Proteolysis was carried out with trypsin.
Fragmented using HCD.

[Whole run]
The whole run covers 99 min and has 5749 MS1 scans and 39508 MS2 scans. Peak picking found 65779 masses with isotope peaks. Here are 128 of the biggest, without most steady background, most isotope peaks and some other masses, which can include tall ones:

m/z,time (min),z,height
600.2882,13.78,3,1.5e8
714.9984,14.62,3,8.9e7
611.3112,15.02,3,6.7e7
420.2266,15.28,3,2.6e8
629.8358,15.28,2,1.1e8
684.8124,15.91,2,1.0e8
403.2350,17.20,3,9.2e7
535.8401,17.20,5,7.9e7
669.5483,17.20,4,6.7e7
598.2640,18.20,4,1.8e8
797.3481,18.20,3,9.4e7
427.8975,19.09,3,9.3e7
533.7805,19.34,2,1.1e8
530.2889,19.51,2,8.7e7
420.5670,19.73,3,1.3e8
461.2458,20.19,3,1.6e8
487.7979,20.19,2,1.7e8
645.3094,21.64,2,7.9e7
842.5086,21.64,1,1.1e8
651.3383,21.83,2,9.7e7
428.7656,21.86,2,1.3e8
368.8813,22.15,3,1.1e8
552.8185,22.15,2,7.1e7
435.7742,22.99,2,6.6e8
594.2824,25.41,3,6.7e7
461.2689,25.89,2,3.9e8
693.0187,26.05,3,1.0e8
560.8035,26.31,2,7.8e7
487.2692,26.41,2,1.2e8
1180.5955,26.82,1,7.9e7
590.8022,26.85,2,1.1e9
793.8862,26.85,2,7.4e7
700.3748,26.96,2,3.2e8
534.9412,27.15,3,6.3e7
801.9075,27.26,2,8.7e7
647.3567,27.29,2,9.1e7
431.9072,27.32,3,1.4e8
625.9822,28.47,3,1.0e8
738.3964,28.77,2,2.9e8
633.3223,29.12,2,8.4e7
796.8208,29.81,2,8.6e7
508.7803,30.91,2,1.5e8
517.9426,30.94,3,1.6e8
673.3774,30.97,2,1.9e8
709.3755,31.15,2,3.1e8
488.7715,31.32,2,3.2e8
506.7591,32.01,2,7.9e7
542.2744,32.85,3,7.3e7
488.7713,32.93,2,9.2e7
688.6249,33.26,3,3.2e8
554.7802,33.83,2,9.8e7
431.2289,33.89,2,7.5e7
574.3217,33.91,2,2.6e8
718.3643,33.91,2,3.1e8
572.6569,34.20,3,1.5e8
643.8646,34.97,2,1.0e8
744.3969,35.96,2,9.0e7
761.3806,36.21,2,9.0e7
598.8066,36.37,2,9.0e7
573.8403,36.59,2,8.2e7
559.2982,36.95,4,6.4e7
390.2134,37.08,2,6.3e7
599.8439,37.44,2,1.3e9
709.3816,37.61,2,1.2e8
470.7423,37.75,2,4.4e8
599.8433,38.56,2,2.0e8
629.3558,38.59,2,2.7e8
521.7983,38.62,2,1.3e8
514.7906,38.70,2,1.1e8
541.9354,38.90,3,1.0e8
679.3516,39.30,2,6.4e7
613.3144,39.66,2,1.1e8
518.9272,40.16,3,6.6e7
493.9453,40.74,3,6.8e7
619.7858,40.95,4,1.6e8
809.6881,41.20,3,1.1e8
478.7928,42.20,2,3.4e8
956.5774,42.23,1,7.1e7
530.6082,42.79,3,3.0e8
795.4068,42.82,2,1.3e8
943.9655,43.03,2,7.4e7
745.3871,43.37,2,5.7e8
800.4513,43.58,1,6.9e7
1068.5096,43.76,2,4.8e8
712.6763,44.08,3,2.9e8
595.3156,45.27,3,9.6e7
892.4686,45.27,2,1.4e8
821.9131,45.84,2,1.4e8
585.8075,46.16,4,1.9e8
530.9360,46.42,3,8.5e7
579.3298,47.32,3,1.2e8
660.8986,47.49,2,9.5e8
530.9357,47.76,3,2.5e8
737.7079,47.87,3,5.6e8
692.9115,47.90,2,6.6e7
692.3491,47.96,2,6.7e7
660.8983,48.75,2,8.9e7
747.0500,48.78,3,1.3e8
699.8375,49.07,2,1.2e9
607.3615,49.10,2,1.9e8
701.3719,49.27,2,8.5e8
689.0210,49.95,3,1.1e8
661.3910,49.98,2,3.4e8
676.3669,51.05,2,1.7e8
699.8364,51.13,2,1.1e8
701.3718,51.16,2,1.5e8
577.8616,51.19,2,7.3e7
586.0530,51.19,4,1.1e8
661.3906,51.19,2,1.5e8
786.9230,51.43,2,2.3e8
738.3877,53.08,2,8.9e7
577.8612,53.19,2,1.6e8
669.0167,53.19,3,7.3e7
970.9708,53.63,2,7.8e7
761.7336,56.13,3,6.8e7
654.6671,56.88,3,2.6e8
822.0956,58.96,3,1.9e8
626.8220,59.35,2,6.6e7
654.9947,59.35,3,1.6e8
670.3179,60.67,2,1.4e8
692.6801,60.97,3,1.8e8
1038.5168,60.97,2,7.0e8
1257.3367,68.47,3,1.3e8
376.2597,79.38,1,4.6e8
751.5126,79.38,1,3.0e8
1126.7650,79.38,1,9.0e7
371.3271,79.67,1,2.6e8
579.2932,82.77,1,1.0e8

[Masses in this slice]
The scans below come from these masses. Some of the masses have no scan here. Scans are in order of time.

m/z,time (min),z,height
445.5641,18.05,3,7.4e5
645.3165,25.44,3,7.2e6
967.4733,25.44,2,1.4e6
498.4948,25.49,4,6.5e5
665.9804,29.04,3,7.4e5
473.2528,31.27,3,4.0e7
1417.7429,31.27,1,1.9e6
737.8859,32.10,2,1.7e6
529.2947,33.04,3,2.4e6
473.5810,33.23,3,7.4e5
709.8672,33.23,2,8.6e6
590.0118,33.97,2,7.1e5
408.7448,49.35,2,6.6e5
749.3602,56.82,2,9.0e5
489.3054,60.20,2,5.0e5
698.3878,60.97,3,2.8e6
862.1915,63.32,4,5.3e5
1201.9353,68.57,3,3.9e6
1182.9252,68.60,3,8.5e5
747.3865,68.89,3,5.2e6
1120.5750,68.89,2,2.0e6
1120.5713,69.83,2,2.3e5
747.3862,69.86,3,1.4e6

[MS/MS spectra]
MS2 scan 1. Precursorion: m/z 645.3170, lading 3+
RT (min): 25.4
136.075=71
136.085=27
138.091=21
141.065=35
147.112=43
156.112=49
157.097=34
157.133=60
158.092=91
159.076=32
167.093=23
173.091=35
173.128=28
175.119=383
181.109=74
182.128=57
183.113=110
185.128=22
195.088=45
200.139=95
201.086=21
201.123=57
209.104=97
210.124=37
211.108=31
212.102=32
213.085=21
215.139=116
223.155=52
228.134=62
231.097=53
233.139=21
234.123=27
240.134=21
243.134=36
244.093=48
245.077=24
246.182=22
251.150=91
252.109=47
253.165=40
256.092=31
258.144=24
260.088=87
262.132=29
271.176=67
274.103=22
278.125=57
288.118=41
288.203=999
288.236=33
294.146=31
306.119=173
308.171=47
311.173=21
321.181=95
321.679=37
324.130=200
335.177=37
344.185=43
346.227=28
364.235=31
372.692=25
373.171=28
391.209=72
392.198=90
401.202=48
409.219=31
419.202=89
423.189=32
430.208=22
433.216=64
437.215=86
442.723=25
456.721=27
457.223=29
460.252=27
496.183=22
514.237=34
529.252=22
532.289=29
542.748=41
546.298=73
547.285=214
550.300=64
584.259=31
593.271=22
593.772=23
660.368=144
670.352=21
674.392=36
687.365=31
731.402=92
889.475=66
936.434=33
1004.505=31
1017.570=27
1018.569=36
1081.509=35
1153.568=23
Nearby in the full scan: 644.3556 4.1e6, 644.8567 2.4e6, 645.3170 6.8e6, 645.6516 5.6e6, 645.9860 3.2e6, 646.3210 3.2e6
Explained peaks: 157.133 is internal-AI-CO, 158.092 is y(1)-NH3, 159.076 is a(2), 167.093 is internal-GH-CO, 173.091 is internal-TA, 173.128 is internal-IS-CO, 175.119 is y(1), 183.113 is internal-IS-H2O, 185.128 is internal-AI, 195.088 is internal-GH, 201.123 is internal-IS, 223.155 is internal-HL-CO, 240.134 is internal-ISG-H2O, 244.093 is internal-NE, 245.077 is internal-ED, 251.150 is internal-HL, 252.109 is internal-HN, 256.092 is internal-DGT-H2O, 258.144 is internal-ISG, 260.088 is internal-SGD, 271.176 is y(2)-NH3, 274.103 is internal-DGT, 288.203 is y(2), 306.119 is b(3)-H2O, 308.171 is internal-GHL, 321.679 is y(6)-H2O++, 324.130 is b(3), 335.177 is b(6)-H2O++, 344.185 is b(6)++, 364.235 is internal-HLL, 373.171 is internal-ISGD, 392.198 is b(7)-H2O++, 401.202 is b(7)++, 409.219 is a(4), 419.202 is b(4)-H2O, 437.215 is b(4), 456.721 is b(8)-H2O++, 457.223 is b(8)-H2O++ iso1, 460.252 is y(4), 496.183 is internal-HNED, 514.237 is b(9)-H2O++, 532.289 is b(5)-H2O, 542.748 is b(10)-H2O++, 547.285 is y(5), 550.300 is b(5), 593.271 is b(11)-H2O++, 593.772 is b(11)-H2O++ iso1, 660.368 is y(6), 687.365 is b(6), 731.402 is y(7), 889.475 is y(9), 1004.505 is y(10)
ID: EGHLLHNEDGTAISGDIR (99%)

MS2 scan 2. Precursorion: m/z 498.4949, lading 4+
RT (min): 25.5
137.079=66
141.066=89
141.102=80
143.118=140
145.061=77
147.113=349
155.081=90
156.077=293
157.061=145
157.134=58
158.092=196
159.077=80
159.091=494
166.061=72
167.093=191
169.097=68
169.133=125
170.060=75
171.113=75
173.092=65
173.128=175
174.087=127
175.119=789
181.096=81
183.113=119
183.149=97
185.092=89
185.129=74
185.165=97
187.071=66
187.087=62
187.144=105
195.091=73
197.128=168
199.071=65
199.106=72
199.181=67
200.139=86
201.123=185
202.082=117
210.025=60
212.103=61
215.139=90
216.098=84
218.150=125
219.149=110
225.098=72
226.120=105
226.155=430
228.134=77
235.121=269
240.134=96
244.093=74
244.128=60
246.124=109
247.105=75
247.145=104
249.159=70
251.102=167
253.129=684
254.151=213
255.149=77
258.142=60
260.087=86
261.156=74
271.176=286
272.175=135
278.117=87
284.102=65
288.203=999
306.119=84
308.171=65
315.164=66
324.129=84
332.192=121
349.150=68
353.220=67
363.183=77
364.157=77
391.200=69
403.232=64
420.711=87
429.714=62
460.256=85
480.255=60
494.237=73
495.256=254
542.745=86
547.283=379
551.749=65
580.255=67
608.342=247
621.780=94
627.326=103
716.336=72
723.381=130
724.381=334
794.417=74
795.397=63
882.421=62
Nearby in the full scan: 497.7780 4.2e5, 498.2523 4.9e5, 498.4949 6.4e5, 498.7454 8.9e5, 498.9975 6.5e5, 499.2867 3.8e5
Compared with scan 1, this peptide measures about 57.02 Da heavier. The peaks in common include that scan's b(3), y(1), y(2), y(4) and y(5). Moved by the same mass, divided by the ion's charge: that scan's b(7)++ to 429.714.
Explained peaks: 158.092 is y(1)-NH3, 159.077 is a(2), 175.119 is y(1), 187.071 is b(2), 260.087 is internal-SGD, 271.176 is y(2)-NH3, 288.203 is y(2), 306.119 is b(3)-H2O, 308.171 is internal-GHL, 324.129 is b(3), 403.232 is y(3), 420.711 is b(7)-H2O++, 429.714 is b(7)++, 460.256 is y(4), 494.237 is b(8)++, 542.745 is b(9)-H2O++, 547.283 is y(5), 551.749 is b(9)++, 580.255 is b(10)++, 621.780 is b(11)-H2O++
ID: EGHLLH[+57.0215]NEDGTAISGDIR (50%) or [+57.0215]-EGHLLHNEDGTAISGDIR (10%)

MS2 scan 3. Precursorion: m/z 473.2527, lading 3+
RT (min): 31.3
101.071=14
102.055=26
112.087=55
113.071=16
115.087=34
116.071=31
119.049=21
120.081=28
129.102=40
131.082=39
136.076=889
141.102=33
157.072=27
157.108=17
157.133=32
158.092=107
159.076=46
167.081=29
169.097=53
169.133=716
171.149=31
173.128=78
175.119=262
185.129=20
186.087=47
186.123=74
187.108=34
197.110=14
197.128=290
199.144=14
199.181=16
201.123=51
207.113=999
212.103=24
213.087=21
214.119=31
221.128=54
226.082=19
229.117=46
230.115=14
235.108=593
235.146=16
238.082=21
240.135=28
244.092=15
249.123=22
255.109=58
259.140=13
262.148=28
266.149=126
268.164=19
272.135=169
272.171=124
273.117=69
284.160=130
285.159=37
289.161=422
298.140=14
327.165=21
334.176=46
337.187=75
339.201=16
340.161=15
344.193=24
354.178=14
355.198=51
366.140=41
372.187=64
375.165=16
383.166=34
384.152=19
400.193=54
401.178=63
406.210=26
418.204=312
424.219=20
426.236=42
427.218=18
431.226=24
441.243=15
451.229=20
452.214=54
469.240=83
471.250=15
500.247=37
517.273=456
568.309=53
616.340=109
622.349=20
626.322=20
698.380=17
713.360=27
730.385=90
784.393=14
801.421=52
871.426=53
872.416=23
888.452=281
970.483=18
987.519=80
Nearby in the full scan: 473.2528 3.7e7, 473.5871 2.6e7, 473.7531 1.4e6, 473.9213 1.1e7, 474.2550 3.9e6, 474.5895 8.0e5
Explained peaks: 102.055 is immonium E, 112.087 is immonium R-NH3, 131.082 is internal-SA-CO, 136.076 is immonium Y, 157.108 is y(1)-H2O, 158.092 is y(1)-NH3, 159.076 is internal-SA, 169.097 is internal-VS-H2O, 169.133 is internal-VP-CO, 171.149 is internal-VV-CO, 175.119 is y(1), 186.087 is internal-AN, 186.123 is internal-NV-CO, 187.108 is internal-VS, 197.128 is internal-VP, 199.144 is internal-VV, 201.123 is internal-VE-CO, 207.113 is a(2), 214.119 is internal-NV, 226.082 is internal-EN-H2O, 229.117 is internal-VE, 235.108 is b(2), 244.092 is internal-EN, 255.109 is internal-SAN-H2O, 259.140 is y(4)++, 266.149 is internal-PVS-H2O, 272.135 is y(2)-NH3, 273.117 is internal-SAN, 284.160 is internal-PVS, 289.161 is y(2), 334.176 is b(3), 355.198 is internal-PVSA, 372.187 is internal-VSAN, 400.193 is y(3)-H2O, 401.178 is y(3)-NH3, 418.204 is y(3), 431.226 is b(4), 469.240 is internal-PVSAN, 500.247 is y(4)-NH3, 517.273 is y(4), 568.309 is internal-PVSANV, 616.340 is y(5), 713.360 is y(6)-NH3, 730.385 is y(6), 784.393 is b(8)-H2O, 801.421 is y(7), 871.426 is y(8)-NH3, 888.452 is y(8), 987.519 is y(9)
ID: AYVPVSANVVENR (99%)

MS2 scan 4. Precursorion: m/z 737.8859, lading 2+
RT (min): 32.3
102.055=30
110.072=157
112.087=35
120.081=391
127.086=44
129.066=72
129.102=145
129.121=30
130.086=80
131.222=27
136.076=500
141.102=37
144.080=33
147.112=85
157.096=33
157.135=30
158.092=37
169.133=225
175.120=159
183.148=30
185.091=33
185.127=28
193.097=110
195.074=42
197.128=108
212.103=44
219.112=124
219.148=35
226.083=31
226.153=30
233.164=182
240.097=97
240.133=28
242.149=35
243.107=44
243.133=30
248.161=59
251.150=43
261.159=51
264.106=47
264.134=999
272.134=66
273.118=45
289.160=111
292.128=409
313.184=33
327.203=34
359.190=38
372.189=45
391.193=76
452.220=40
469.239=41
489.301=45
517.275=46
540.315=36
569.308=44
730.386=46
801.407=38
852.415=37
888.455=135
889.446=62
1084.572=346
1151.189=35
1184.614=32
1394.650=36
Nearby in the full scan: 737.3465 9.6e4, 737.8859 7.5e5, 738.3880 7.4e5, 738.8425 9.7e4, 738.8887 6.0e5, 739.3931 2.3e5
Against scan 3, this peptide measures about 57.02 Da heavier. The peaks in common include that scan's y(1), y(2), y(4), y(6), y(7) and y(8). Shifted by that mass: that scan's b(2) to 292.128, b(3) to 391.193.
Explained peaks: 102.055 is immonium E, 112.087 is immonium R-NH3, 129.066 is b(1), 136.076 is immonium Y, 158.092 is y(1)-NH3, 169.133 is internal-VP-CO, 175.120 is y(1), 197.128 is internal-VP, 264.134 is a(2), 272.134 is y(2)-NH3, 273.118 is internal-SAN, 289.160 is y(2), 292.128 is b(2), 313.184 is internal-NVV, 372.189 is internal-VSAN, 391.193 is b(3), 469.239 is internal-PVSAN, 517.275 is y(4), 569.308 is b(5)-H2O, 730.386 is y(6), 801.407 is y(7), 888.455 is y(8), 1084.572 is y(10)
ID: [+57.0215]-AYVPVSANVVENR (85%)

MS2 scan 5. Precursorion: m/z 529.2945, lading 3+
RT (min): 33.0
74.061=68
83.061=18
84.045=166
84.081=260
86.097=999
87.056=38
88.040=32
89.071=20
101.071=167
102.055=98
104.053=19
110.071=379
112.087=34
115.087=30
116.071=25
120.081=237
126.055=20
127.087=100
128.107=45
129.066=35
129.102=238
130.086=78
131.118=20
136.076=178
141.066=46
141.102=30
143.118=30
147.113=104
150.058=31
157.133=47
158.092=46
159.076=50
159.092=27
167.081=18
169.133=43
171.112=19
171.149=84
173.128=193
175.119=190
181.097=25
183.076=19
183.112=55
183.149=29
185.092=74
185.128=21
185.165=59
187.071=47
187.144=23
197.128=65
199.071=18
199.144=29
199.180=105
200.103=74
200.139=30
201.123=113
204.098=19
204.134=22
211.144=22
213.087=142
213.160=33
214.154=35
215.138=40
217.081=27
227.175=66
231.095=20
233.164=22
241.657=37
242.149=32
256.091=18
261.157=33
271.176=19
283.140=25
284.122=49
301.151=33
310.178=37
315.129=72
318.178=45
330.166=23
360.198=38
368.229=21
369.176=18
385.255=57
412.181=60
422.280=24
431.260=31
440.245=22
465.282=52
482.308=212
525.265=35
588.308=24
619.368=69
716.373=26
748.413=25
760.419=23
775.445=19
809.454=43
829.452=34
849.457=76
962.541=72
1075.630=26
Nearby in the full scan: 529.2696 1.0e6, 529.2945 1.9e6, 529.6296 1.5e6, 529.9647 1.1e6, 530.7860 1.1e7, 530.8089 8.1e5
Explained peaks: 74.061 is immonium T, 84.045 is immonium E-H2O, 86.097 is immonium L/I, 88.040 is immonium D, 101.071 is immonium Q, 102.055 is immonium E, 110.071 is immonium H, 112.087 is immonium R-NH3, 158.092 is y(1)-NH3, 169.133 is a(2), 175.119 is y(1), 197.128 is b(2), 241.657 is y(4)++, 271.176 is y(2)-NH3, 284.122 is internal-PDA, 315.129 is internal-DAQ, 368.229 is y(3)-NH3, 385.255 is y(3), 412.181 is internal-PDAQ, 465.282 is y(4)-NH3, 482.308 is y(4), 525.265 is internal-PDAQI, 619.368 is y(5), 748.413 is y(6), 849.457 is y(7), 962.541 is y(8), 1075.630 is y(9)
ID: VPDAQIITEHPPIR (99%)

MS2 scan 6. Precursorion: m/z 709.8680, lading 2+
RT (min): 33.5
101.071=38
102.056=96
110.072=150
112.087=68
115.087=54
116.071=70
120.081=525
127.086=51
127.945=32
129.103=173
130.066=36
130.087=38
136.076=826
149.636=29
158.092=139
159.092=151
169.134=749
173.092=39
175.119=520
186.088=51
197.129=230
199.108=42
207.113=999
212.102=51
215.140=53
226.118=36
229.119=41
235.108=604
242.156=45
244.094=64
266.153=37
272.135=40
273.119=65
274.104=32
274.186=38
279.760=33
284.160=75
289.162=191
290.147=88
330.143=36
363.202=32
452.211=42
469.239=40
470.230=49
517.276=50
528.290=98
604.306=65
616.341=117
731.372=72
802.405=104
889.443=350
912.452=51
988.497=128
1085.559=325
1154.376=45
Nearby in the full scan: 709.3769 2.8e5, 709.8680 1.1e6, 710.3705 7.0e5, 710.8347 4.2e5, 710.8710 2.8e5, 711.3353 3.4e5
Against scan 3, the neutral mass is about 0.99 Da heavier. Recurring here: that scan's b(2), y(1), y(2), y(4) and y(5). Moved by the same mass: that scan's y(6) to 731.372, y(7) to 802.405, y(8) to 889.443, y(9) to 988.497.
Explained peaks: 102.056 is immonium E, 112.087 is immonium R-NH3, 136.076 is immonium Y, 158.092 is y(1)-NH3, 169.134 is internal-VP-CO, 175.119 is y(1), 197.129 is internal-VP, 207.113 is a(2), 229.119 is internal-VE, 235.108 is b(2), 244.094 is internal-EN, 266.153 is internal-PVS-H2O, 272.135 is y(2)-NH3, 274.104 is internal-SAN[+0.9840], 284.160 is internal-PVS, 289.162 is y(2), 517.276 is y(4), 616.341 is y(5), 731.372 is y(6), 802.405 is y(7), 889.443 is y(8), 988.497 is y(9), 1085.559 is y(10)
ID: AYVPVSAN[+0.9840]VVENR (99%)

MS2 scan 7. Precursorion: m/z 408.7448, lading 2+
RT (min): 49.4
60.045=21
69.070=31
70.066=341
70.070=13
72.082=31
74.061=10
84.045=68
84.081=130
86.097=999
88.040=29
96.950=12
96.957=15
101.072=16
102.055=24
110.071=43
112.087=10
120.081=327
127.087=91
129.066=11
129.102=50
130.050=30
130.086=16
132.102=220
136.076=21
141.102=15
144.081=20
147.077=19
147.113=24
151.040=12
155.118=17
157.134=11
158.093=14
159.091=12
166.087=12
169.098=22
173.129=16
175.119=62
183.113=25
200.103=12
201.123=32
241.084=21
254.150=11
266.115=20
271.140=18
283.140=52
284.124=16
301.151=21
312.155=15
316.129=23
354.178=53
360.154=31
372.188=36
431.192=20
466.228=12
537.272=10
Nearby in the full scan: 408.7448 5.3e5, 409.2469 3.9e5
Explained peaks: 60.045 is immonium S, 84.045 is immonium E-H2O, 86.097 is immonium L/I, 102.055 is a(1), 132.102 is y(1), 173.129 is internal-LS-CO, 183.113 is internal-LS-H2O, 201.123 is internal-LS, 283.140 is b(2)-H2O, 284.124 is b(2)-NH3, 301.151 is b(2), 354.178 is b(3)-H2O, 372.188 is b(3)
ID: EK[+43.0058]ALSLI (70%) or [+43.0058]-EKALSLI (10%)

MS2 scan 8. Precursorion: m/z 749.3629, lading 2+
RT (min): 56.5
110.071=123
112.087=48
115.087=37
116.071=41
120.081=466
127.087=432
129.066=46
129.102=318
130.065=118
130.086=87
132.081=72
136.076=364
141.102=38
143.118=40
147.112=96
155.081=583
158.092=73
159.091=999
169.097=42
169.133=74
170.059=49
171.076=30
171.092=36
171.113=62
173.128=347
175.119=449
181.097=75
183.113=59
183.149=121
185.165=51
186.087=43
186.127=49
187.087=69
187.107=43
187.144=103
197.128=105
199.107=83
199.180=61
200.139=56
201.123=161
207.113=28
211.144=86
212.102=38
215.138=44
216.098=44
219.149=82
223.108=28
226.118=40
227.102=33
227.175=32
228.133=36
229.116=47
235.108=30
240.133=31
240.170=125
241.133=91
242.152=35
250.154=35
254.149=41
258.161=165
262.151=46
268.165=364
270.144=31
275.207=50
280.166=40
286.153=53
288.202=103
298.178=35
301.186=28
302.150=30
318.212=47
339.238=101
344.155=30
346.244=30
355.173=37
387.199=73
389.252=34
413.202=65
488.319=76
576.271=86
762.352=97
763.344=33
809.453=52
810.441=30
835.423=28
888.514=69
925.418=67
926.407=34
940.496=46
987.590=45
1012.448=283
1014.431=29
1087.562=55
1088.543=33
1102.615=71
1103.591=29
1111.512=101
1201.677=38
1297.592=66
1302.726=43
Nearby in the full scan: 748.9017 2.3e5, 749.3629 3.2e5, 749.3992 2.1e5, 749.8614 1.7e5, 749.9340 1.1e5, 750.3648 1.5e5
Explained peaks: 112.087 is immonium R-NH3, 136.076 is immonium Y, 158.092 is y(1)-NH3, 159.091 is immonium W, 173.128 is a(2), 175.119 is y(1), 183.113 is b(2)-H2O, 201.123 is b(2), 344.155 is y(3)-NH3, 387.199 is b(3), 576.271 is y(5), 762.352 is y(6), 925.418 is y(7), 1012.448 is y(8), 1111.512 is y(9), 1297.592 is y(10)
ID: SIWVSYWSQADR (99%)

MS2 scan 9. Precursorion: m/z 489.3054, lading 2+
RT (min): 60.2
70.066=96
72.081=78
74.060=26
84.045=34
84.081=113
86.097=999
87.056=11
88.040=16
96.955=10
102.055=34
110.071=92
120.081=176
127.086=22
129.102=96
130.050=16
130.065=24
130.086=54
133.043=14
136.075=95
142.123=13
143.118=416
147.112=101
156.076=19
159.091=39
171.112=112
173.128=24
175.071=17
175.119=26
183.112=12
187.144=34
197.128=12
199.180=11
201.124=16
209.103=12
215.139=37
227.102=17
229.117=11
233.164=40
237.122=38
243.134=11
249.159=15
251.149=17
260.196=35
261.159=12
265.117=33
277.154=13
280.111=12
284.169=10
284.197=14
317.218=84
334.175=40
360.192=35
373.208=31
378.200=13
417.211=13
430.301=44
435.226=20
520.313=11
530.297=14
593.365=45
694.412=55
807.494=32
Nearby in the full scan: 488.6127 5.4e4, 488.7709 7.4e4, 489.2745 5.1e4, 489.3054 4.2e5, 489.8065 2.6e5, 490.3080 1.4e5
Explained peaks: 74.060 is immonium T, 84.081 is immonium K-NH3, 86.097 is immonium L/I, 129.102 is y(1)-H2O, 130.086 is y(1)-NH3, 136.075 is immonium Y, 143.118 is a(2), 147.112 is y(1), 171.112 is b(2), 187.144 is internal-LT-CO, 197.128 is internal-LT-H2O, 215.139 is internal-LT, 237.122 is internal-TY-CO, 249.159 is internal-YL-CO, 260.196 is y(2), 265.117 is internal-TY, 277.154 is internal-YL, 284.197 is b(3), 317.218 is y(3), 334.175 is internal-YLG, 360.192 is internal-LTY-H2O, 378.200 is internal-LTY, 430.301 is y(4), 435.226 is internal-TYLG, 530.297 is b(5)-H2O, 593.365 is y(5), 694.412 is y(6), 807.494 is y(7)
ID: GLLTYLGLK (99%)

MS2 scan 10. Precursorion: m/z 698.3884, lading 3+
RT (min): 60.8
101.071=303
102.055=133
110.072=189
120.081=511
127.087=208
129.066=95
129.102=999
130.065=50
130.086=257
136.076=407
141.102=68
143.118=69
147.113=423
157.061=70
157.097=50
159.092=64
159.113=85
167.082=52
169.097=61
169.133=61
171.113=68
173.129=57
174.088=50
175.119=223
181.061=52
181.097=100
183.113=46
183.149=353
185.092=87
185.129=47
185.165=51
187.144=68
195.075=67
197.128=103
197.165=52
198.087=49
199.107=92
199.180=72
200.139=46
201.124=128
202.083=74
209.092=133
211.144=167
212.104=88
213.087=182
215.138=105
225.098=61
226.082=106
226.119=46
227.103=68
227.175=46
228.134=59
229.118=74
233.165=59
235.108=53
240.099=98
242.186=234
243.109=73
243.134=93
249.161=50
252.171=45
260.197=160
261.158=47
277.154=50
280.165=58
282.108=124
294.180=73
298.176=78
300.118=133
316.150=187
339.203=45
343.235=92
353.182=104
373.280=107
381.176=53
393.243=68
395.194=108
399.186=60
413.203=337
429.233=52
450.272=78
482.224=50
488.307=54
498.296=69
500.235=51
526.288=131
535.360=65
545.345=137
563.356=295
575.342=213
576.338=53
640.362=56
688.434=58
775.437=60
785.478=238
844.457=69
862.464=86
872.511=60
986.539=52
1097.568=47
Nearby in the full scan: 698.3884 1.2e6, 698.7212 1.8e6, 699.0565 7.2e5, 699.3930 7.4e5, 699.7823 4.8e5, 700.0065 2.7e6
Explained peaks: 101.071 is immonium Q, 102.055 is a(1), 129.102 is y(1)-H2O, 130.086 is y(1)-NH3, 147.113 is y(1), 187.144 is y(3)++, 199.107 is a(2), 209.092 is b(2)-H2O, 227.103 is b(2), 242.186 is y(2)-H2O, 260.197 is y(2), 280.165 is internal-SPI-H2O, 282.108 is internal-PDS-H2O, 298.176 is internal-SPI, 300.118 is internal-PDS, 316.150 is internal-ISD, 373.280 is y(3), 393.243 is y(7)++, 399.186 is internal-PDSV, 413.203 is internal-LPDS, 429.233 is internal-ISDL, 450.272 is b(4)-H2O, 488.307 is y(4), 526.288 is internal-PISDL, 563.356 is b(5)-H2O, 575.342 is y(5), 775.437 is b(7)-H2O, 785.478 is y(7), 862.464 is b(8)-H2O, 872.511 is y(8)
ID: EPIKLPDSVQNSPISDLLK (99%)

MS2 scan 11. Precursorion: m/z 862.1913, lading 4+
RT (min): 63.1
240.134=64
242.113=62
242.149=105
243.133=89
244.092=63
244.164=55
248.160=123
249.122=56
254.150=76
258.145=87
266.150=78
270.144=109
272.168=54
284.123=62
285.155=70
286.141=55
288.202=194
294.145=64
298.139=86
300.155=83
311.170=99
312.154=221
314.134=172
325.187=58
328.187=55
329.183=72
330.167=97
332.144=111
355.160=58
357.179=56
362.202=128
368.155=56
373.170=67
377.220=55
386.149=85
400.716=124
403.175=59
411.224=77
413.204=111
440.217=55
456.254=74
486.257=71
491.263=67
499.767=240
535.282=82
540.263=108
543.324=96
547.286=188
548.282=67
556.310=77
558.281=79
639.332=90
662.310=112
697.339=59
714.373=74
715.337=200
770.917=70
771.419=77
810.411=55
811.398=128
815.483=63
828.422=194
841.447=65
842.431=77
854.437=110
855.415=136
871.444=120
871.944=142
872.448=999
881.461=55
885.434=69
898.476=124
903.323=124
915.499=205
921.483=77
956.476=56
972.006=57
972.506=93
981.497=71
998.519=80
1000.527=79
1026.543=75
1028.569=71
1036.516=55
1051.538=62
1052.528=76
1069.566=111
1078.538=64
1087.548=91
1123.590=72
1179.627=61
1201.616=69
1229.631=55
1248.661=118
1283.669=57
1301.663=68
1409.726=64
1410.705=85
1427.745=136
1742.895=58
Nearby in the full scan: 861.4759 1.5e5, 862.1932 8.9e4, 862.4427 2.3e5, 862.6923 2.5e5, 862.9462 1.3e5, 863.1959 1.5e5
Explained peaks: 240.134 is internal-IGS-H2O, 242.149 is internal-LGA, 248.160 is y(2), 258.145 is internal-IGS, 285.155 is b(3), 286.141 is internal-DIG, 312.154 is internal-VTE-H2O, 314.134 is internal-TET-H2O, 329.183 is internal-GAVT, 330.167 is internal-VTE, 332.144 is internal-TET, 355.160 is internal-K[+100.0160]GS-H2O, 362.202 is y(3), 373.170 is internal-K[+100.0160]GS, 440.217 is internal-PIDN, 499.767 is b(9)++, 547.286 is y(5), 662.310 is y(6), 828.422 is b(16)++, 854.437 is y(25)+++, 855.415 is y(8)-NH3, 871.944 is b(17)++, 872.448 is y(8), 885.434 is b(8), 981.497 is b(9)-NH3, 998.519 is b(9), 1000.527 is y(9), 1051.538 is y(20)-H2O++, 1742.895 is b(17)
ID: VQGK[+100.0160]GSDILGAVTETVSDIGSSMIKPIDNANTK (25%)

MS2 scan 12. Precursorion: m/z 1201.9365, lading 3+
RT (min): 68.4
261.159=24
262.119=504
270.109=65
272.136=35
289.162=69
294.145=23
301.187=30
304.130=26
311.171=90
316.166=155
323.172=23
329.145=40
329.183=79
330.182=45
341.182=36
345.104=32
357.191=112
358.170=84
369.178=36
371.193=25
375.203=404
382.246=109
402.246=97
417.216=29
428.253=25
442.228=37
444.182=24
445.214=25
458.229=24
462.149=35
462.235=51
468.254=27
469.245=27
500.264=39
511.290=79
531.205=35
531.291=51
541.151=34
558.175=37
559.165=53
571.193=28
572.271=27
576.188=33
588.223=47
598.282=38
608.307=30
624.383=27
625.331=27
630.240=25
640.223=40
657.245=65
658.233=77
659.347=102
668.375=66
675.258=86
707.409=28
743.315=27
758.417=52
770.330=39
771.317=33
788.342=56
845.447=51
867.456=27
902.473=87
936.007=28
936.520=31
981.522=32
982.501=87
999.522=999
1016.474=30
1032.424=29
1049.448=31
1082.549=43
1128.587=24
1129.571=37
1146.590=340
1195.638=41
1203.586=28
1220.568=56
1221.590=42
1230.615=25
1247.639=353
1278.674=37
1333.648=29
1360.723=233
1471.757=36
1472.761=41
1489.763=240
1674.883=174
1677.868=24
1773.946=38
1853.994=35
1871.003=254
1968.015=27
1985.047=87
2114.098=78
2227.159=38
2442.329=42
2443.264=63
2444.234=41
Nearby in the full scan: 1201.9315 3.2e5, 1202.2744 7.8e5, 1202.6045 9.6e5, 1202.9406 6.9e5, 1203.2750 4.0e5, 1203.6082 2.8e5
Explained peaks: 261.159 is internal-FL, 262.119 is b(2), 272.136 is y(2)-NH3, 289.162 is y(2), 311.171 is internal-NPV, 329.145 is internal-DNV, 329.183 is internal-ISQ, 341.182 is internal-PGSV, 345.104 is internal-DDN, 357.191 is b(3)-H2O, 371.193 is internal-QIE, 375.203 is b(3), 382.246 is internal-PVK[+57.0215], 402.246 is y(3), 428.253 is internal-K[+57.0215]EL, 442.228 is internal-DNVI, 462.235 is b(4), 500.264 is y(9)++, 511.290 is internal-PVK[+57.0215]E, 531.291 is y(4), 598.282 is internal-PGSVQE, 659.347 is y(5), 758.417 is y(6), 845.447 is y(7), 902.473 is y(8), 936.007 is y(16)++, 982.501 is y(9)-NH3, 999.522 is y(9), 1032.424 is b(10)-NH3, 1049.448 is b(10), 1128.587 is y(10)-H2O, 1129.571 is y(10)-NH3, 1146.590 is y(10), 1230.615 is y(11)-NH3, 1247.639 is y(11), 1360.723 is y(12), 1471.757 is y(13)-H2O, 1472.761 is y(13)-H2O iso1, 1489.763 is y(13), 1674.883 is y(14), 1773.946 is y(15), 1871.003 is y(16), 1968.015 is y(17)-NH3, 1985.047 is y(17), 2114.098 is y(18), 2227.159 is y(19)
ID: NFLSGSDDNVISQIENPVK[+57.0215]ELTFPGSVQEINR (90%)

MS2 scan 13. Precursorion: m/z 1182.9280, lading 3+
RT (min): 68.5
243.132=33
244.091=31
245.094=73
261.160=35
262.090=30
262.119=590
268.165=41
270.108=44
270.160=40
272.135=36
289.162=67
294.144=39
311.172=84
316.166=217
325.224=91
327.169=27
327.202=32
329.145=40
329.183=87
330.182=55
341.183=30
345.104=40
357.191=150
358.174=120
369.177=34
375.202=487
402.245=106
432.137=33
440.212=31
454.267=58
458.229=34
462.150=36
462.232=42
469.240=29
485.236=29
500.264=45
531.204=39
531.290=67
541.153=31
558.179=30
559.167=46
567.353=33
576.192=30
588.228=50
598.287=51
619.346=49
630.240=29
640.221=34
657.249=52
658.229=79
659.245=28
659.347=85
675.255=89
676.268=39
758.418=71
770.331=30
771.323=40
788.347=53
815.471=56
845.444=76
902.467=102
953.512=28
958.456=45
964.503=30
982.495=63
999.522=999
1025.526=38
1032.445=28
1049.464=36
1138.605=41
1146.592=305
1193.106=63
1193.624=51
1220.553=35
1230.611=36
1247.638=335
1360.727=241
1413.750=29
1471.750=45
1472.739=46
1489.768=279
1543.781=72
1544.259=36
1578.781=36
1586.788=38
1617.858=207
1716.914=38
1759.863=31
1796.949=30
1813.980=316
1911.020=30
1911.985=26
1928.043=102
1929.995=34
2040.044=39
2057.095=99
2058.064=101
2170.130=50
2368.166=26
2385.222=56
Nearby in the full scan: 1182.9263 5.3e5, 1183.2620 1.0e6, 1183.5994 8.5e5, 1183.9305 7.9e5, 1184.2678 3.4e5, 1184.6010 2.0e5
Compared with scan 12, the neutral mass is about 57.03 Da lighter. Shared peaks include scan 12's y(7), y(8), y(9), y(9)++, y(10), y(11), y(12) and y(13). Moved by the same mass: that scan's y(14) to 1617.858, y(15) to 1716.914, y(16) to 1813.980, y(17) to 1928.043, y(18) to 2057.095.
Explained peaks: 243.132 is internal-IE, 244.091 is internal-EN, 245.094 is b(2)-NH3, 261.160 is internal-FL, 262.119 is b(2), 272.135 is y(2)-NH3, 289.162 is y(2), 311.172 is internal-NPV, 325.224 is internal-PVK, 327.202 is internal-NVI, 329.145 is internal-DNV, 329.183 is internal-ISQ, 330.182 is y(5)++, 341.183 is internal-PGSV, 345.104 is internal-DDN, 357.191 is b(3)-H2O, 358.174 is b(3)-NH3, 375.202 is b(3), 402.245 is y(3), 432.137 is internal-SDDN, 440.212 is internal-ENPV, 454.267 is internal-PVKE, 462.232 is b(4), 469.240 is internal-PGSVQ, 485.236 is internal-QIEN, 500.264 is y(9)++, 531.290 is y(4), 567.353 is internal-PVKEL, 598.287 is internal-PGSVQE, 659.347 is y(5), 758.418 is y(6), 845.444 is y(7), 902.467 is y(8), 964.503 is y(17)++, 982.495 is y(9)-NH3, 999.522 is y(9), 1032.445 is b(10)-NH3, 1049.464 is b(10), 1146.592 is y(10), 1193.106 is y(21)++, 1230.611 is y(11)-NH3, 1247.638 is y(11), 1360.727 is y(12), 1413.750 is y(25)++, 1471.750 is y(13)-H2O, 1472.739 is y(13)-NH3, 1489.768 is y(13), 1586.788 is y(29)++, 1617.858 is y(14), 1716.914 is y(15), 1796.949 is y(16)-NH3, 1813.980 is y(16), 1911.020 is y(17)-NH3, 1928.043 is y(17), 2040.044 is y(18)-NH3, 2057.095 is y(18), 2170.130 is y(19), 2385.222 is y(21)
ID: NFLSGSDDNVISQIENPVKELTFPGSVQEINR (99%)

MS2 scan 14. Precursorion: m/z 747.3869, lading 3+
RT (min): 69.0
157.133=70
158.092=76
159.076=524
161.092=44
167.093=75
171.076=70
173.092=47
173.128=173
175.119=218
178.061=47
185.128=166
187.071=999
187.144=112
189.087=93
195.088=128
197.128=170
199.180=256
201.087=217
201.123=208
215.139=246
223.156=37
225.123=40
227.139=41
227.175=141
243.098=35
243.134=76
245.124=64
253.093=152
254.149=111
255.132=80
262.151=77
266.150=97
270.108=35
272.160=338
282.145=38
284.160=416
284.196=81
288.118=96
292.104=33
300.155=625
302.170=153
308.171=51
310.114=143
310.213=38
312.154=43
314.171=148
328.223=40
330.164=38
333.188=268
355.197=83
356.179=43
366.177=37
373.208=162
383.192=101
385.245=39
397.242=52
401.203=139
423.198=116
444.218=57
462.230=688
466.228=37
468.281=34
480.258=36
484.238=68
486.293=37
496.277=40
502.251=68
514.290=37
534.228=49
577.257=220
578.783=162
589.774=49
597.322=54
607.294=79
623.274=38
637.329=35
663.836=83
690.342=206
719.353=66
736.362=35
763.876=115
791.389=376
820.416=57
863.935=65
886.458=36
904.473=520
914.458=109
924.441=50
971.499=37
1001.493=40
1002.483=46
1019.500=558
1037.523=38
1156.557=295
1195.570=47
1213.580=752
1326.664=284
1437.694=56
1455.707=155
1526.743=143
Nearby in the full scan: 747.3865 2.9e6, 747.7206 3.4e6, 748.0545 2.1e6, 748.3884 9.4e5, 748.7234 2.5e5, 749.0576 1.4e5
Explained peaks: 157.133 is internal-LA-CO, 158.092 is y(1)-NH3, 159.076 is a(2), 161.092 is internal-TS-CO, 167.093 is internal-GH-CO, 171.076 is internal-TS-H2O, 173.092 is internal-AE-CO, 173.128 is internal-SL-CO, 175.119 is y(1), 185.128 is internal-LA, 187.071 is b(2), 187.144 is internal-LT-CO, 189.087 is internal-TS, 195.088 is internal-GH, 197.128 is internal-LT-H2O, 199.180 is internal-IL-CO, 201.087 is internal-AE, 201.123 is internal-SL, 215.139 is internal-LT, 225.123 is internal-EI-H2O, 227.175 is internal-IL, 243.134 is internal-EI, 245.124 is y(2)-NH3, 253.093 is internal-HD, 262.151 is y(2), 270.108 is internal-EAS-H2O, 272.160 is a(3), 282.145 is b(3)-H2O, 284.160 is internal-LTS-H2O, 288.118 is internal-EAS, 300.155 is b(3), 302.170 is internal-LTS, 308.171 is internal-LGH, 310.114 is internal-GHD, 310.213 is internal-ILT-H2O, 312.154 is internal-DLT-H2O, 314.171 is internal-LAE, 328.223 is internal-ILT, 330.164 is internal-DLT, 333.188 is y(3), 366.177 is internal-HDL, 373.208 is internal-TSLA, 401.203 is internal-SLAE, 423.198 is internal-LGHD, 444.218 is y(4)-H2O, 462.230 is y(4), 486.293 is a(5), 496.277 is b(5)-H2O, 514.290 is b(5), 577.257 is y(5), 578.783 is y(10)++, 607.294 is y(11)++, 663.836 is y(12)++, 690.342 is y(6), 719.353 is y(13)-H2O++, 763.876 is y(14)++, 791.389 is y(7), 820.416 is y(15)++, 863.935 is y(16)++, 886.458 is y(8)-H2O, 904.473 is y(8), 914.458 is y(17)++, 1001.493 is y(9)-H2O, 1019.500 is y(9), 1156.557 is y(10), 1195.570 is y(11)-H2O, 1213.580 is y(11), 1326.664 is y(12), 1437.694 is y(13)-H2O, 1455.707 is y(13), 1526.743 is y(14)
ID: GEILTSLAELGHDLTLDEASR (99%)

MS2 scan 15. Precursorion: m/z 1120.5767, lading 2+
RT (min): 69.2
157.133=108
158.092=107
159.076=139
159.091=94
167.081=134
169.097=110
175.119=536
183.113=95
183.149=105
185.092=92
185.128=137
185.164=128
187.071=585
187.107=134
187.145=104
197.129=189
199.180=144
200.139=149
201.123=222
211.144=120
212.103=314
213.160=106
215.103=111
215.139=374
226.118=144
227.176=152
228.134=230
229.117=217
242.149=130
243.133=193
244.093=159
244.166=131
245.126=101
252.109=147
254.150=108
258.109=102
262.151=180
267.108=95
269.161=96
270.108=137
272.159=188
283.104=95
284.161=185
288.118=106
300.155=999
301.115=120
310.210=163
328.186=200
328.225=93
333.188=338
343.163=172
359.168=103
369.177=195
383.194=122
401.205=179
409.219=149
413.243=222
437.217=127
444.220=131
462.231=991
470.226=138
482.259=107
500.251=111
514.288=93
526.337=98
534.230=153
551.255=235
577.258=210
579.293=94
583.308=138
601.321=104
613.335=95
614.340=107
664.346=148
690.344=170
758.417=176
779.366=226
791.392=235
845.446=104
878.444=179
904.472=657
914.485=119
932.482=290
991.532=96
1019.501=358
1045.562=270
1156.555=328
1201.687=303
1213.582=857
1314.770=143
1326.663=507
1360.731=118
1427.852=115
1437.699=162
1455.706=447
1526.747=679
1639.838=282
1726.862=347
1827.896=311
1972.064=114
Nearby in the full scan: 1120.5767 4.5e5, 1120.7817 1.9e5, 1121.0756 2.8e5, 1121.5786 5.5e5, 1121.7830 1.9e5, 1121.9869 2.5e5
Same neutral mass as scan 14, in a different charge state and at about the same time. Shared peaks include scan 14's y(7), y(8), y(9), y(10), y(11), y(12), y(13) and y(14).
Explained peaks: 157.133 is internal-LA-CO, 158.092 is y(1)-NH3, 159.076 is a(2), 175.119 is y(1), 183.113 is internal-SL-H2O, 185.128 is internal-LA, 187.071 is b(2), 187.145 is internal-LT-CO, 197.129 is internal-LT-H2O, 199.180 is internal-IL-CO, 201.123 is internal-SL, 215.139 is internal-LT, 227.176 is internal-IL, 229.117 is internal-DL, 243.133 is internal-EI, 245.126 is y(2)-NH3, 262.151 is y(2), 270.108 is internal-EAS-H2O, 272.159 is a(3), 288.118 is internal-EAS, 300.155 is b(3), 310.210 is internal-ILT-H2O, 328.225 is internal-ILT, 333.188 is y(3), 401.205 is internal-SLAE, 413.243 is b(4), 437.217 is internal-ELGH, 444.220 is y(4)-H2O, 462.231 is y(4), 514.288 is b(5), 577.258 is y(5), 583.308 is b(6)-H2O, 601.321 is b(6), 690.344 is y(6), 791.392 is y(7), 904.472 is y(8), 914.485 is b(9), 1019.501 is y(9), 1156.555 is y(10), 1213.582 is y(11), 1326.663 is y(12), 1437.699 is y(13)-H2O, 1455.706 is y(13), 1526.747 is y(14), 1639.838 is y(15), 1726.862 is y(16), 1827.896 is y(17)
ID: GEILTSLAELGHDLTLDEASR (99%)

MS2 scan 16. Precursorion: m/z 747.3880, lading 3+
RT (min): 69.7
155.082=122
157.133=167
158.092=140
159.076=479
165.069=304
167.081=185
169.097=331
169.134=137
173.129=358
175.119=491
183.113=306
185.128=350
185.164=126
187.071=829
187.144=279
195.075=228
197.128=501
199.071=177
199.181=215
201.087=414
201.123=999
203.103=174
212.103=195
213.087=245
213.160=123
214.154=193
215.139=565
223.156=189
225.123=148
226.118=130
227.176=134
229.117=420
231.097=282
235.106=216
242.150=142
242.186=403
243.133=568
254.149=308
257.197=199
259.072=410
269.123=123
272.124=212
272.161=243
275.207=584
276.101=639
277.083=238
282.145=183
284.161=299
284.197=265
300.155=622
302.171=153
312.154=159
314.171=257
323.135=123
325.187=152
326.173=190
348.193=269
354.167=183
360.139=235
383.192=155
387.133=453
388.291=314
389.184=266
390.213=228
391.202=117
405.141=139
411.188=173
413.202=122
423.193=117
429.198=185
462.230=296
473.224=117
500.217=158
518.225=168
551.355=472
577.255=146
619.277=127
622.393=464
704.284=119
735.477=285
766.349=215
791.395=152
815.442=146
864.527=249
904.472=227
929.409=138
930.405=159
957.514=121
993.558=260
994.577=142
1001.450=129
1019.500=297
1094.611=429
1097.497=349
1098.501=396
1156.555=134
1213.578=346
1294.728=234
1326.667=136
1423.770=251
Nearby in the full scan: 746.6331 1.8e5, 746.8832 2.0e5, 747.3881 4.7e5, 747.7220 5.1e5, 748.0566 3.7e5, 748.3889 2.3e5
Same precursor as scan 14. Recurring here: scan 14's y(4), y(5), y(7), y(8), y(9), y(10), y(11) and y(12).
Explained peaks: 158.092 is y(1)-NH3, 159.076 is a(2), 175.119 is y(1), 187.071 is b(2), 272.161 is a(3), 282.145 is b(3)-H2O, 300.155 is b(3), 462.230 is y(4), 577.255 is y(5), 791.395 is y(7), 904.472 is y(8), 1019.500 is y(9), 1156.555 is y(10), 1213.578 is y(11), 1326.667 is y(12)
ID: GEILTSLAELGHDLTLDEASR (99%)
Likely co-fragmented peptide: ADLEM[+15.9949]QIESLTEELAYLKK (3+), giving 275.207 is y(2), 388.291 is y(3), 429.198 is b(4), 551.355 is y(4), 622.393 is y(5), 735.477 is y(6), 993.558 is y(8), 1094.611 is y(9), 1294.728 is y(11), 1423.770 is y(12)

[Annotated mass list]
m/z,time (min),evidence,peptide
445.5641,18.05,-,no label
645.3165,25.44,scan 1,EGHLLHNEDGTAISGDIR
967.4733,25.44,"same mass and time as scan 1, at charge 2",EGHLLHNEDGTAISGDIR
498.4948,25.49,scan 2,EGHLLH[+57.0215]NEDGTAISGDIR (uncertain)
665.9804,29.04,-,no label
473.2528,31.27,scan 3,AYVPVSANVVENR
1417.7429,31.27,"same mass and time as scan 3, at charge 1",AYVPVSANVVENR
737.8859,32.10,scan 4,[+57.0215]-AYVPVSANVVENR
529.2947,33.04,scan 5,VPDAQIITEHPPIR
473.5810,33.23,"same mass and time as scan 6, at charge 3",AYVPVSAN[+0.9840]VVENR
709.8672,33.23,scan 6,AYVPVSAN[+0.9840]VVENR
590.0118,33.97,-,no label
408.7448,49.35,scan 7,EK[+43.0058]ALSLI (site uncertain)
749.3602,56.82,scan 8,SIWVSYWSQADR
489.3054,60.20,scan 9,GLLTYLGLK
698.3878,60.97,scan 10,EPIKLPDSVQNSPISDLLK
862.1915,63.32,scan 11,VQGK[+100.0160]GSDILGAVTETVSDIGSSMIKPIDNANTK (only a guess)
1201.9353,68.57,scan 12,NFLSGSDDNVISQIENPVK[+57.0215]ELTFPGSVQEINR
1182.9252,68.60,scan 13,NFLSGSDDNVISQIENPVKELTFPGSVQEINR
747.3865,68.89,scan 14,GEILTSLAELGHDLTLDEASR
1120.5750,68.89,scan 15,GEILTSLAELGHDLTLDEASR
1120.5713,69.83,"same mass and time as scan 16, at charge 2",GEILTSLAELGHDLTLDEASR
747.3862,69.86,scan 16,GEILTSLAELGHDLTLDEASR